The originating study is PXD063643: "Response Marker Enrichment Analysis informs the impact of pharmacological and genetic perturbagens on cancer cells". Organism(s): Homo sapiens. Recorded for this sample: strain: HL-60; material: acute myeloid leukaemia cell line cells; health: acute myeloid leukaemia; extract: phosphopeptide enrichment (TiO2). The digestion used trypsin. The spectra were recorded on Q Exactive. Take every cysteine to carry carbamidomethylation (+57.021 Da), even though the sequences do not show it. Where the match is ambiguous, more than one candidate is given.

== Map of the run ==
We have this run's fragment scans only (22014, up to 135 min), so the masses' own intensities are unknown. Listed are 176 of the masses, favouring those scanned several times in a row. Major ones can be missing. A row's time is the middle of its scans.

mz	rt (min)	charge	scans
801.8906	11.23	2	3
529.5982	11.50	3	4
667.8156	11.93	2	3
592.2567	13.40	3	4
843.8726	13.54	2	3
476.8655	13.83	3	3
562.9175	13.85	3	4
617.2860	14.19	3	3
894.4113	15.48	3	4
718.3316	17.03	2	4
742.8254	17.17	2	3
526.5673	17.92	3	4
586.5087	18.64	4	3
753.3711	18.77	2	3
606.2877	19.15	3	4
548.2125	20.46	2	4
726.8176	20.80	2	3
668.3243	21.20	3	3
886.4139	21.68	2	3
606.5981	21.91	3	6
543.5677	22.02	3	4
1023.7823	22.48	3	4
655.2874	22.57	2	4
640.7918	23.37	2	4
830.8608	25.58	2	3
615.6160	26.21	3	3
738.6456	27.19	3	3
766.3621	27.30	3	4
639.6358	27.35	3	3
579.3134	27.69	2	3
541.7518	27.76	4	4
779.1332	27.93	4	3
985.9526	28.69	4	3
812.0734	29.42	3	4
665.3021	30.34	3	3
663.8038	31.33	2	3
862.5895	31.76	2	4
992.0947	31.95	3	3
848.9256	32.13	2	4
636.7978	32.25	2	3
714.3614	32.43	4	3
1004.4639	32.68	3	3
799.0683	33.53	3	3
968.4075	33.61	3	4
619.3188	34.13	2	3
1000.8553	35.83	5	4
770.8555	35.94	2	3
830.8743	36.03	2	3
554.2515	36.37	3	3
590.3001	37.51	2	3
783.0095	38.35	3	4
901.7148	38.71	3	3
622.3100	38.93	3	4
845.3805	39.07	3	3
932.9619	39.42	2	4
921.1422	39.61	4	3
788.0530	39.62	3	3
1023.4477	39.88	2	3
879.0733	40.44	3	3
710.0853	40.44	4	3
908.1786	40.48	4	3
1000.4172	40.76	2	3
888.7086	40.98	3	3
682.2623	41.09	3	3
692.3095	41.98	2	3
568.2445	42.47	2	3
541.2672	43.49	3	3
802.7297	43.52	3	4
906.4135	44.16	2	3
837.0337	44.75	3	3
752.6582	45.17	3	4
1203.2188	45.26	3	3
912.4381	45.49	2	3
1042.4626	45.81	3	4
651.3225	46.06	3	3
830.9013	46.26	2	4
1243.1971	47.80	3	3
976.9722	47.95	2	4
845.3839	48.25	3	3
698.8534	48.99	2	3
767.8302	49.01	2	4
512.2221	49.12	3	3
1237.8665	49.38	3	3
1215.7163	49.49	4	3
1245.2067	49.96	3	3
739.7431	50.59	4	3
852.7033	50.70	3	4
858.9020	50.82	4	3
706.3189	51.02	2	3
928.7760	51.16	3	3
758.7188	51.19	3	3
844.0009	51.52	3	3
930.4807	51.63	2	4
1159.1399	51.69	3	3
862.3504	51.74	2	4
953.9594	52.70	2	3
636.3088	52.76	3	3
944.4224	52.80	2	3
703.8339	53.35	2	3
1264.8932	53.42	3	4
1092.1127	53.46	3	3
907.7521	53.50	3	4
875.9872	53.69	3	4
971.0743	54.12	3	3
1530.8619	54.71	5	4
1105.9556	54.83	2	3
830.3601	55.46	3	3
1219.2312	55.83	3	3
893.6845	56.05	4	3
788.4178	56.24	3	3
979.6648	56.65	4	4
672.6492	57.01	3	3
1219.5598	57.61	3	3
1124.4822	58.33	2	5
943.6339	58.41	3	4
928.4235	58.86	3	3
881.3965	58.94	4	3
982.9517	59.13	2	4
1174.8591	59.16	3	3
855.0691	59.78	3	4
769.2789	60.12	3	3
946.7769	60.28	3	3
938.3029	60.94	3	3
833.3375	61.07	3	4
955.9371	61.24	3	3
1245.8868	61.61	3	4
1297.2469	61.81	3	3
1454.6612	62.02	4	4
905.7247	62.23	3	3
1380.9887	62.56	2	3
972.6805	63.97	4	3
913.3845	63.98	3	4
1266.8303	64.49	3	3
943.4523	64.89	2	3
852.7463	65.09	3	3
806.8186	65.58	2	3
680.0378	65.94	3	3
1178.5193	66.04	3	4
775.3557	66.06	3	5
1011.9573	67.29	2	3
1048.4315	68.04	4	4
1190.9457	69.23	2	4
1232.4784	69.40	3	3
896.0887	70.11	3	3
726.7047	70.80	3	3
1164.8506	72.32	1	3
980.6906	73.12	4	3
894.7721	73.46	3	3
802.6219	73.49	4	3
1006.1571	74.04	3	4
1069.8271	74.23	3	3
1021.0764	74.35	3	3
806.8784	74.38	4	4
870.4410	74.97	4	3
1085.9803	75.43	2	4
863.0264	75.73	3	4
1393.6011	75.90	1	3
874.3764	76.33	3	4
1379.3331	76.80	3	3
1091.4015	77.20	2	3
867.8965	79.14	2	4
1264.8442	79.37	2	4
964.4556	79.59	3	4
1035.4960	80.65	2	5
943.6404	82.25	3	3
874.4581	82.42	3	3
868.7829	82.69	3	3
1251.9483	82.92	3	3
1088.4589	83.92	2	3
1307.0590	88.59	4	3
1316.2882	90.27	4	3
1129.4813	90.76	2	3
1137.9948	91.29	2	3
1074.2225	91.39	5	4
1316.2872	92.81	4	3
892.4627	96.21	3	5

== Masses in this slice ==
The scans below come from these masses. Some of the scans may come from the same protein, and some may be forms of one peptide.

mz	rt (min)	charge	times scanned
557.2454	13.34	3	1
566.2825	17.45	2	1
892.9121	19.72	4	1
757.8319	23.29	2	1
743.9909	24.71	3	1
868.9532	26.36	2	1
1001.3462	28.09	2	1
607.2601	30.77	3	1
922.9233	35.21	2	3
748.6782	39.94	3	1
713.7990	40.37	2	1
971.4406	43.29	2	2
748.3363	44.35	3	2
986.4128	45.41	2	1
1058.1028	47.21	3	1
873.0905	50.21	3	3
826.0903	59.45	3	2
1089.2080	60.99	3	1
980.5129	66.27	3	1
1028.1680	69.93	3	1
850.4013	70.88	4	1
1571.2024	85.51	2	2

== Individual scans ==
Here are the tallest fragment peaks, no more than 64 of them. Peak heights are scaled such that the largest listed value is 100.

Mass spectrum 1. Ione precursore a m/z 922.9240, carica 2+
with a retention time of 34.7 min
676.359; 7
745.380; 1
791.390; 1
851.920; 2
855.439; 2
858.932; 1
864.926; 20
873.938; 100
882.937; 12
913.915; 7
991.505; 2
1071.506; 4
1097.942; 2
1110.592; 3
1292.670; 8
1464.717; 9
Identified fragments:
m/z 676.359: y6
m/z 791.390: y7
m/z 873.938: precursor-H3PO4^2+
m/z 913.915: precursor-H2O^2+
m/z 991.505: y9
m/z 1071.506: b11-H3PO4
m/z 1292.670: y12
m/z 1464.717: y14
Rank 1: RGS[Phospho]GDTSISIDTEASIR (90%)
Source protein: Leucine-rich repeat flightless-interacting protein 1 (LRRFIP1, Q32MZ4)

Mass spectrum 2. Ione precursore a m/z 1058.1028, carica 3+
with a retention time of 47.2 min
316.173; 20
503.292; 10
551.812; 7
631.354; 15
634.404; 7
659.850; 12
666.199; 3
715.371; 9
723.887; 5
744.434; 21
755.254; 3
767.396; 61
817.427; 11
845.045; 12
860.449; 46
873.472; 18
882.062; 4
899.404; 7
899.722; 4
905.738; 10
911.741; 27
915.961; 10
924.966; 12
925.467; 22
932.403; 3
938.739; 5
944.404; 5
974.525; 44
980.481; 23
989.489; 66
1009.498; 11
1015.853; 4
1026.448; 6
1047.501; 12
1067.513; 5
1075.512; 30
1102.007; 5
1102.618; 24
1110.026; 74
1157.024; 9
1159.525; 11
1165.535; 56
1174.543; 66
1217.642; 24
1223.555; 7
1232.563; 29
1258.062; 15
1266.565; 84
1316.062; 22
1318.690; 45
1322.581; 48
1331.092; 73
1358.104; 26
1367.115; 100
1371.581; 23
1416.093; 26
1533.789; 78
Identified fragments:
m/z 316.173: b3
m/z 503.292: y4
m/z 551.812: y9^2+
m/z 631.354: y5
m/z 659.850: y11^2+
m/z 715.371: y12-NH3^2+
m/z 723.887: y12^2+
m/z 744.434: y6
m/z 767.396: y13^2+
m/z 860.449: y15^2+
m/z 873.472: y7
m/z 915.961: y16-H2O^2+
m/z 924.966: y16^2+
m/z 925.467: y16^2+ isotope
m/z 974.525: y8
m/z 980.481: y17-H2O^2+
m/z 989.489: y17^2+
m/z 1075.512: y19^2+
m/z 1102.618: y9
m/z 1110.026: y20-H3PO4^2+
m/z 1174.543: y21-H3PO4^2+
m/z 1217.642: y10
m/z 1318.690: y11
m/z 1533.789: y13
Rank 1: MLAES[Phospho]DES[Phospho]GDEESVSQTDKTELQNTLR (99%)
Source protein: Oxysterol-binding protein 1 (OSBP, P22059)

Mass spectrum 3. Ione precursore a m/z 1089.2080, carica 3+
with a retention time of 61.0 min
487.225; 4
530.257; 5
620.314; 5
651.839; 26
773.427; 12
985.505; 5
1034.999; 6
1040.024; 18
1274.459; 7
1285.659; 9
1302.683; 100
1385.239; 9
Identified fragments: -
Rank 1: no peptide assigned

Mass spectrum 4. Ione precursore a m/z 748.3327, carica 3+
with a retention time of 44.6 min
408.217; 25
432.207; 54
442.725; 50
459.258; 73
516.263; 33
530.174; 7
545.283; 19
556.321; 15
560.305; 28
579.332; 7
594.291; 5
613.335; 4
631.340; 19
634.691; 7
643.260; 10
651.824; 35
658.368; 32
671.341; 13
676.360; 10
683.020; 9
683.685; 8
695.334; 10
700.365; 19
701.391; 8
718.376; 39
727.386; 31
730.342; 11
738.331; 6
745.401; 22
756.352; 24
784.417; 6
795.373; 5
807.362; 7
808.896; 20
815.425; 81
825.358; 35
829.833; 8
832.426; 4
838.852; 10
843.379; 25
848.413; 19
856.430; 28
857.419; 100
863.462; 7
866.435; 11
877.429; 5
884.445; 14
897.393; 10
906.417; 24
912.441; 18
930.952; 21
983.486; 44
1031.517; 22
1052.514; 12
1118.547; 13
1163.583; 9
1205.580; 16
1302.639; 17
Identified fragments:
m/z 408.217: y8^2+
m/z 432.207: b4-H3PO4
m/z 442.725: y9-H3PO4^2+
m/z 459.258: y4
m/z 516.263: y10-H3PO4^2+
m/z 530.174: b4
m/z 545.283: b5-H3PO4
m/z 560.305: y5
m/z 613.335: y6-H2O
m/z 631.340: y6
m/z 643.260: b5
m/z 651.824: y13-H3PO4^2+
m/z 658.368: b6-H3PO4
m/z 695.334: y14-H3PO4^2+
m/z 700.365: y7-H2O
m/z 718.376: y7
m/z 738.331: b6-H2O
m/z 745.401: b7-H3PO4
m/z 756.352: b6
m/z 815.425: y8
m/z 825.358: b7-H2O
m/z 843.379: b7
m/z 848.413: y16-H2O^2+
m/z 857.419: y16^2+
m/z 884.445: y9-H3PO4
m/z 912.441: y17-H2O^2+
m/z 1031.517: y10-H3PO4
m/z 1118.547: y11-H3PO4
m/z 1163.583: b11-H3PO4
m/z 1205.580: y12-H3PO4
m/z 1302.639: y13-H3PO4
Rank 1: S[Phospho]PHQLLSPSSFS[Phospho]PSATPSQK (99%)
Source protein: DNA polymerase alpha subunit B (POLA2, Q14181)

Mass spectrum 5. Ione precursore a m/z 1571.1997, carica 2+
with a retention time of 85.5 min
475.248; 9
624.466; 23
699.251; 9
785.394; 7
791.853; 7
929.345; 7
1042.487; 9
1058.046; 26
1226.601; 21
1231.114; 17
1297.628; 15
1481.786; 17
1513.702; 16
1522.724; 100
Identified fragments:
m/z 475.248: y4
m/z 699.251: b6-H2O
m/z 785.394: y6
m/z 929.345: b8-H3PO4
m/z 1042.487: y8
m/z 1058.046: y19^2+
m/z 1226.601: y10
m/z 1297.628: y11
m/z 1481.786: y13
Rank 1: [Acetyl]-SDLEDDET[Phospho]PQLSAHALAALQEFYAEQK (70%) / [Acetyl]-S[Phospho]DLEDDETPQLSAHALAALQEFYAEQK (20%)
The peaks do not settle the modification site.
Source protein: EEF1A lysine methyltransferase 1 (EEF1AKMT1, Q8WVE0)

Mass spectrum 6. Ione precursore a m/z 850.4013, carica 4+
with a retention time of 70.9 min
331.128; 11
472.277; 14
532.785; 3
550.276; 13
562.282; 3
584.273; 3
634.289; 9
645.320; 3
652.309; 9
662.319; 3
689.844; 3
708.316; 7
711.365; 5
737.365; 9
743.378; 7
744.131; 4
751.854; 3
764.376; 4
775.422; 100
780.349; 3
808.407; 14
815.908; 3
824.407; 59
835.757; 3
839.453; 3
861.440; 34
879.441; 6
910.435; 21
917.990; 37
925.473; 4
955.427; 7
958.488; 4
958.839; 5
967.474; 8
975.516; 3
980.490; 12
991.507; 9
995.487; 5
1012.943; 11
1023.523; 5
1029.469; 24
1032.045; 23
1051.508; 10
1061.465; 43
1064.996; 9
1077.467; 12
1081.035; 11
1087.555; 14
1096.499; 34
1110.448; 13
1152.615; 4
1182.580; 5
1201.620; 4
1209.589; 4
Identified fragments:
m/z 331.128: b4-H3PO4
m/z 472.277: y4
m/z 532.785: y9^2+
m/z 584.273: internal PGDKAD
m/z 775.422: y15-H3PO4^2+
m/z 815.908: y15-NH3^2+
m/z 824.407: y15^2+
m/z 861.440: y17-H3PO4^2+
m/z 910.435: y17^2+
m/z 917.990: y18-H3PO4^2+
m/z 958.488: y26^3+
m/z 1023.523: y19^2+
m/z 1032.045: y20-H3PO4^2+
m/z 1081.035: y20^2+
m/z 1201.620: y22^2+
Rank 1: SSSS[Phospho]PELQTLQDILGDPGDKADVGRLS[Phospho]PEVK (50%) / SS[Phospho]SSPELQTLQDILGDPGDKADVGRLS[Phospho]PEVK (10%) / SSS[Phospho]SPELQTLQDILGDPGDKADVGRLS[Phospho]PEVK (10%) / S[Phospho]SSSPELQTLQDILGDPGDKADVGRLS[Phospho]PEVK (10%)
The peaks do not settle the modification site.
Source protein: Tuberin (TSC2, P49815)

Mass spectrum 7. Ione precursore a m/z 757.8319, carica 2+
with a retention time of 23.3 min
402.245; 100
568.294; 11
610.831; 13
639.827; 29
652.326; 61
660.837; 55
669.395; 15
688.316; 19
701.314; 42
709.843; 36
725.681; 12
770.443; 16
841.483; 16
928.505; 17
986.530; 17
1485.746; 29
Identified fragments:
m/z 669.395: y7
m/z 770.443: y8
m/z 841.483: y9
m/z 928.505: y10
Rank 1: TNS[Phospho]M[Oxidation]GSATGPLPGTK (60%) / T[Phospho]NSM[Oxidation]GSATGPLPGTK (25%)
The peaks do not settle the modification site.
Source protein: Zinc finger protein 609 (ZNF609, O15014)

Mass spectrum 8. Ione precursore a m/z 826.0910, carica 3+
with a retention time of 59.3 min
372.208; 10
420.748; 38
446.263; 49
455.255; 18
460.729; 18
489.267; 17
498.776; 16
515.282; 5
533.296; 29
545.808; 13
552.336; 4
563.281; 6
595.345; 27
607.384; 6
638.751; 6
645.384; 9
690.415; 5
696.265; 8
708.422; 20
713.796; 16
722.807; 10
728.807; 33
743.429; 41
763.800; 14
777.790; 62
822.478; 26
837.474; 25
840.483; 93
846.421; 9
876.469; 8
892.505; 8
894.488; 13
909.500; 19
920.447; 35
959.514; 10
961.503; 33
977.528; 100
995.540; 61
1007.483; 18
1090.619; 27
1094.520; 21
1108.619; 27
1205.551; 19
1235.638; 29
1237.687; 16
Identified fragments: -
Rank 1: unidentified

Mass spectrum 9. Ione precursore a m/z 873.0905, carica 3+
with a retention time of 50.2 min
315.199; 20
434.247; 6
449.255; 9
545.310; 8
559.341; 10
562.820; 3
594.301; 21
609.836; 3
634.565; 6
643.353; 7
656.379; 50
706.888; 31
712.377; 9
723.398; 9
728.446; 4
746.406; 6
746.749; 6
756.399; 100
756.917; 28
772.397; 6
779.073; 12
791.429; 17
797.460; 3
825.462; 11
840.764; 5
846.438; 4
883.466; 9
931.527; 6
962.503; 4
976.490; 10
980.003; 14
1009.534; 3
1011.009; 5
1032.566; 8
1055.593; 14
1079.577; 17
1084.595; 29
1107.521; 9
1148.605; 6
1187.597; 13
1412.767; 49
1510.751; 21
Identified fragments:
m/z 315.199: y3
m/z 545.310: y10-H3PO4^2+
m/z 594.301: y10^2+
m/z 609.836: y11-H3PO4^2+
m/z 643.353: internal PPLPTH
m/z 656.379: y6
m/z 706.888: y13-H3PO4^2+
m/z 980.003: y17^2+
m/z 1009.534: b10-H3PO4
m/z 1084.595: y20-H3PO4^2+
m/z 1107.521: b10
m/z 1187.597: y10
m/z 1412.767: y13-H3PO4
m/z 1510.751: y13
Rank 1: S[Phospho]PSPPLPTHIPPEPPRT[Phospho]PPFPAK (55%) / SPS[Phospho]PPLPTHIPPEPPRT[Phospho]PPFPAK (35%)
The peaks do not settle the modification site.
Source protein: Phosphatase and actin regulator 4 (PHACTR4, Q8IZ21)

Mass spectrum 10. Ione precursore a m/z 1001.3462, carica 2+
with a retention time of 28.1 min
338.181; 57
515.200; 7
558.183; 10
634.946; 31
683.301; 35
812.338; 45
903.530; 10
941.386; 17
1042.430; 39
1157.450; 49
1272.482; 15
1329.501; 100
Identified fragments:
m/z 338.181: y2
m/z 683.301: y5
m/z 812.338: y6
m/z 941.386: y7
m/z 1042.430: y8
m/z 1157.450: y9
m/z 1272.482: y10
m/z 1329.501: y11
Rank 1: FNDS[Phospho]EGDDTEETEDYR (99%)
Source protein: Bcl-2-associated transcription factor 1 (BCLAF1, Q9NYF8)

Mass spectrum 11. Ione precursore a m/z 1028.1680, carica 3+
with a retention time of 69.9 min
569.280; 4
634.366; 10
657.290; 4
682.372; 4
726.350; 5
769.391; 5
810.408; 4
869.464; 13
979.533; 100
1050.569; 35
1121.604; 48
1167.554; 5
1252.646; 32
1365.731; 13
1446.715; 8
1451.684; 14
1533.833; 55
Identified fragments:
m/z 569.280: y5
m/z 726.350: b13-H3PO4^2+
m/z 769.391: y7
m/z 979.533: y9
m/z 1050.569: y10
m/z 1121.604: y11
m/z 1252.646: y12
m/z 1365.731: y13
m/z 1451.684: b13-H3PO4
m/z 1533.833: y15
Rank 1: S[Phospho]KSLS[Phospho]PSLLGYQQPALMAAPLSLADAHR (20%) / SKSLS[Phospho]PS[Phospho]LLGYQQPALMAAPLSLADAHR (20%) / SKS[Phospho]LS[Phospho]PSLLGYQQPALMAAPLSLADAHR (20%) / SKSLS[Phospho]PSLLGY[Phospho]QQPALMAAPLSLADAHR (10%)
The peaks do not settle the modification site.
Source protein: Nuclear factor of activated T-cells, cytoplasmic 2 (NFATC2, Q13469), if the peptide is right

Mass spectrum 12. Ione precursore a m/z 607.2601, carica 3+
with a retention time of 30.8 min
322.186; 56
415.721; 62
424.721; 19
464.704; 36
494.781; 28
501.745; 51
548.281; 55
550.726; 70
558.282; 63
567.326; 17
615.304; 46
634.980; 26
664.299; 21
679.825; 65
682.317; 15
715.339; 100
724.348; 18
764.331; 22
Identified fragments:
m/z 322.186: y2
m/z 415.721: y7-H3PO4^2+
m/z 464.704: y7^2+
m/z 501.745: y9-H3PO4^2+
m/z 548.281: y4
m/z 550.726: y9^2+
m/z 558.282: y10-H3PO4^2+
m/z 615.304: y11-H3PO4^2+
m/z 664.299: y11^2+
m/z 679.825: y12-H3PO4^2+
m/z 715.339: y13-H3PO4^2+
m/z 764.331: y13^2+
Rank 1: EYAENIGDGRS[Phospho]PEFR (99%)
Source protein: Beta-catenin-like protein 1 (CTNNBL1, Q8WYA6)

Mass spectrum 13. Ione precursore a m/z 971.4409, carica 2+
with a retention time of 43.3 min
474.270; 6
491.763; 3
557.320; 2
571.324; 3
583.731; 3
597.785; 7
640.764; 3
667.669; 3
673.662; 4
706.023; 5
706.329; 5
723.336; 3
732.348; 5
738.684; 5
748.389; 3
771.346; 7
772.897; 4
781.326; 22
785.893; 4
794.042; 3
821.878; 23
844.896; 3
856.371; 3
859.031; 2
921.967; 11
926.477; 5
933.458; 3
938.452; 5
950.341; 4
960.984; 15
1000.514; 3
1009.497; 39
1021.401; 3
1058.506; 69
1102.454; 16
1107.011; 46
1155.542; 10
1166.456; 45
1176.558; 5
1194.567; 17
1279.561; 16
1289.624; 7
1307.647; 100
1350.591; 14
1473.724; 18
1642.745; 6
Identified fragments: -
Rank 1: no confident match

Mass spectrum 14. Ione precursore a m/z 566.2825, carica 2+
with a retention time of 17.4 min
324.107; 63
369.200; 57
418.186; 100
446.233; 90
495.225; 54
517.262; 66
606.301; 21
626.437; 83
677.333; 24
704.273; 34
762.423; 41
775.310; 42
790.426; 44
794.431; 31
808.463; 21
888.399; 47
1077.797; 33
Identified fragments:
m/z 324.107: b2
m/z 606.301: b6-H3PO4
m/z 677.333: b7-H3PO4
m/z 704.273: b6
m/z 775.310: b7
m/z 790.426: b8-H3PO4
m/z 808.463: y8
m/z 888.399: b8
Rank 1: RS[Phospho]PPADAIPK (90%)
Source protein: Regulator of chromosome condensation (RCC1, P18754)

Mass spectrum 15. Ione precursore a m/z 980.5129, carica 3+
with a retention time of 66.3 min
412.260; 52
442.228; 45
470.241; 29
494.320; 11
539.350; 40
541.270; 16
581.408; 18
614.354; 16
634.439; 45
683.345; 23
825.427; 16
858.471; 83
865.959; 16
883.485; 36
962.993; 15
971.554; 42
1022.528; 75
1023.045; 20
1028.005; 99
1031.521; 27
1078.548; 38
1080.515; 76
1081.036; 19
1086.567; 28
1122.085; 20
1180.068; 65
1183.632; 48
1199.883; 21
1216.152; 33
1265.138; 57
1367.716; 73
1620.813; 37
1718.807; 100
Identified fragments:
m/z 412.260: y4
m/z 442.228: internal PSEK
m/z 581.408: b6
m/z 614.354: y6
m/z 634.439: b7-H2O
m/z 858.471: y8
m/z 971.554: y9
m/z 1031.521: y20-H3PO4^2+
m/z 1080.515: y20^2+
m/z 1081.036: b21-H2O^2+
m/z 1086.567: y10
m/z 1180.068: y22^2+
m/z 1183.632: y11
m/z 1216.152: y24-H3PO4^2+
m/z 1265.138: y24^2+
m/z 1367.716: y13
m/z 1620.813: y16-H3PO4
m/z 1718.807: y16
Rank 1: LALLGLAQPSEKPSS[Phospho]PSPDLPFTTPAPK (80%) / LALLGLAQPSEKPS[Phospho]SPSPDLPFTTPAPK (5%)
The peaks do not settle the modification site.
Source protein: Cyanocobalamin reductase / alkylcobalamin dealkylase (MMACHC, Q9Y4U1)

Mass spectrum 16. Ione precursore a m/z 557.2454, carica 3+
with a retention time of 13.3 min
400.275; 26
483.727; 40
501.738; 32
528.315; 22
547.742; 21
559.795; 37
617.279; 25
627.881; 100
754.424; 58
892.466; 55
Identified fragments:
m/z 528.315: y4
m/z 617.279: y11^2+
m/z 754.424: y6
Rank 1: YADSPGASS[Phospho]PEQPKR (40%) / YADSPGAS[Phospho]SPEQPKR (10%) / YADS[Phospho]PGASSPEQPKR (10%)
The peaks do not settle the modification site.
Source protein: ETS-related transcription factor Elf-1 (ELF1, P32519), if the peptide is right

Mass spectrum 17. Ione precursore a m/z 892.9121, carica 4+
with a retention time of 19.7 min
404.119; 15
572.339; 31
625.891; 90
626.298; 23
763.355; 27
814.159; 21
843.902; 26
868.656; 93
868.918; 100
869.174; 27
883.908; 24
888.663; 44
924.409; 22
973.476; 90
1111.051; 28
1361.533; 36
Identified fragments:
m/z 572.339: y5
m/z 626.298: b12^2+
m/z 763.355: y15-H3PO4^2+
m/z 888.663: precursor-NH3^4+
m/z 924.409: y8
m/z 973.476: b18^2+
Rank 1: AQQNTDKDAAAHLQTSHKPSAEDAEGQS[Phospho]PLSQK (60%)
Source protein: Nuclear receptor-binding factor 2 (NRBF2, Q96F24), if the peptide is right

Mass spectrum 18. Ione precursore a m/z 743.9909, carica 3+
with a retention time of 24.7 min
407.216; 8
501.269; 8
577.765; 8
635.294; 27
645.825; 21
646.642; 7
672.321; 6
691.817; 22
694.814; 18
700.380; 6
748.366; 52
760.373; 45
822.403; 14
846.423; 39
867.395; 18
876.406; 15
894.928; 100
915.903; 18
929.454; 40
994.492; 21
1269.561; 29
Identified fragments:
m/z 577.765: y9^2+
m/z 691.817: y11^2+
m/z 748.366: y12^2+
m/z 760.373: y6
m/z 846.423: y14^2+
m/z 929.454: y16-H3PO4^2+
m/z 994.492: y8
m/z 1269.561: y10
Rank 1: NCPS[Phospho]PVLIDCPHPNCNKK (90%)
Source protein: Zinc finger protein 609 (ZNF609, O15014)

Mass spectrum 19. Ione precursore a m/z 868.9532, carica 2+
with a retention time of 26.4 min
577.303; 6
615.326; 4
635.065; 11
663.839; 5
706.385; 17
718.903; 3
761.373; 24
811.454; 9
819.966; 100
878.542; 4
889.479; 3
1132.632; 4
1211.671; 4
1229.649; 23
Identified fragments:
m/z 577.303: y5
m/z 615.326: y12^2+
m/z 706.385: y14-H3PO4^2+
m/z 761.373: y7
m/z 819.966: precursor-H3PO4^2+
m/z 878.542: b9-H3PO4
m/z 889.479: y8
m/z 1229.649: y12
Rank 1: KVLS[Phospho]PTAAKPSPFEGK (90%)
Source protein: Serine/threonine-protein phosphatase 1 regulatory subunit 10 (PPP1R10, Q96QC0)

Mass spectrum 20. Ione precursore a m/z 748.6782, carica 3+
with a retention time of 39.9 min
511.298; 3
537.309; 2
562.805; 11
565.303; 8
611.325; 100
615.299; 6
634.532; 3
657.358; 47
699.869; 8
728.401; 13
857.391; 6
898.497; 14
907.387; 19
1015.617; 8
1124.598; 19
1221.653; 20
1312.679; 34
Identified fragments:
m/z 562.805: y12^2+
m/z 565.303: internal PPEGLA
m/z 611.325: y13^2+
m/z 657.358: y7
m/z 728.401: y8
m/z 898.497: y10
m/z 1124.598: y12
m/z 1221.653: y13
Rank 1: SQGGGDGVS[Phospho]PTPPEGLAPGVEAGK (45%) / S[Phospho]QGGGDGVSPTPPEGLAPGVEAGK (10%)
The peaks do not settle the modification site.
Source protein: Active breakpoint cluster region-related protein (ABR, Q12979), if the peptide is right

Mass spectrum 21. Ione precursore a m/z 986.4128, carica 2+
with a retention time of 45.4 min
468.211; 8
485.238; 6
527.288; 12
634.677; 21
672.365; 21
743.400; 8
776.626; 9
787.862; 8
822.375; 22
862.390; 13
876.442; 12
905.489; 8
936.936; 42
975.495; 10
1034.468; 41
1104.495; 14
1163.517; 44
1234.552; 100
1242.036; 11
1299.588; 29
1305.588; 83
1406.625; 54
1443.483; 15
Identified fragments:
m/z 468.211: b5-H3PO4
m/z 787.862: y15^2+
m/z 822.375: y16-H3PO4^2+
m/z 862.390: y7
m/z 1034.468: y9
m/z 1163.517: y10
m/z 1234.552: y11
m/z 1305.588: y12
m/z 1406.625: y13
Rank 1: TES[Phospho]PATAAETASEELDNR (90%)
Source protein: Structural maintenance of chromosomes protein 4 (SMC4, Q9NTJ3)

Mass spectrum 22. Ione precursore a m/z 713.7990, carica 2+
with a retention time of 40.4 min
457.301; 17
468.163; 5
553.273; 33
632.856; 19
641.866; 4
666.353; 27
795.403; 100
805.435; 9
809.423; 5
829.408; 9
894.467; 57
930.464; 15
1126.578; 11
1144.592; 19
Identified fragments:
m/z 553.273: y4
m/z 666.353: y5
m/z 795.403: y6
m/z 894.467: y7
Rank 1: SDS[Phospho]YVELSQYR (40%) / S[Phospho]DSYVELSQYR (40%) / SDSY[Phospho]VELSQYR (5%)
The peaks do not settle the modification site.
Source protein: Nuclear cap-binding protein subunit 2 (NCBP2, P52298)

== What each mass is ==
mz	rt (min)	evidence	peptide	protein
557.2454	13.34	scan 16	YADSPGASS[Phospho]PEQPKR (only a guess)	ELF1, if the peptide is right
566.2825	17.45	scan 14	RS[Phospho]PPADAIPK	RCC1
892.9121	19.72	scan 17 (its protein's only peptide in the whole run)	AQQNTDKDAAAHLQTSHKPSAEDAEGQS[Phospho]PLSQK (uncertain)	NRBF2, if the peptide is right (rests on one peptide)
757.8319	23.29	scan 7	TNS[Phospho]M[Oxidation]GSATGPLPGTK (site uncertain)	ZNF609
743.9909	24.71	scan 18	NCPS[Phospho]PVLIDCPHPNCNKK	ZNF609
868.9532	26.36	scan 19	KVLS[Phospho]PTAAKPSPFEGK	PPP1R10
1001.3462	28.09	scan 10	FNDS[Phospho]EGDDTEETEDYR	BCLAF1
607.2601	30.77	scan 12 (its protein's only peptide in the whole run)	EYAENIGDGRS[Phospho]PEFR	CTNNBL1 (rests on one peptide)
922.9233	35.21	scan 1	RGS[Phospho]GDTSISIDTEASIR	LRRFIP1
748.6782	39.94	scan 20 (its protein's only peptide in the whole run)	SQGGGDGVS[Phospho]PTPPEGLAPGVEAGK (only a guess)	ABR, if the peptide is right (rests on one peptide)
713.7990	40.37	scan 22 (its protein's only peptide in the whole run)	SDS[Phospho]YVELSQYR (site uncertain)	NCBP2 (rests on one peptide)
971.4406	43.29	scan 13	unlabelled	-
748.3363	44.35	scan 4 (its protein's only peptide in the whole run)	S[Phospho]PHQLLSPSSFS[Phospho]PSATPSQK	POLA2 (rests on one peptide)
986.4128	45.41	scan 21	TES[Phospho]PATAAETASEELDNR	SMC4
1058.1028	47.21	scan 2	MLAES[Phospho]DES[Phospho]GDEESVSQTDKTELQNTLR	OSBP
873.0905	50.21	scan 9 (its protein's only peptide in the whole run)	S[Phospho]PSPPLPTHIPPEPPRT[Phospho]PPFPAK (site uncertain)	PHACTR4 (rests on one peptide)
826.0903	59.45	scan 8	unlabelled	-
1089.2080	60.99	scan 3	unlabelled	-
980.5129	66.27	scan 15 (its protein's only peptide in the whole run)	LALLGLAQPSEKPSS[Phospho]PSPDLPFTTPAPK (site uncertain)	MMACHC (rests on one peptide)
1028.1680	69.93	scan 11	S[Phospho]KSLS[Phospho]PSLLGYQQPALMAAPLSLADAHR (only a guess)	NFATC2, if the peptide is right
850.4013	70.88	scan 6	SSSS[Phospho]PELQTLQDILGDPGDKADVGRLS[Phospho]PEVK (site uncertain)	TSC2
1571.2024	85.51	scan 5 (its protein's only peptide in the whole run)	[Acetyl]-SDLEDDET[Phospho]PQLSAHALAALQEFYAEQK (site uncertain)	EEF1AKMT1 (rests on one peptide)

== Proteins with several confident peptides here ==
- Scans 7 and 18: 2 peptides of Zinc finger protein 609 (ZNF609, O15014). These scans cover residues 465-479 and 488-505 of its 1411 residues.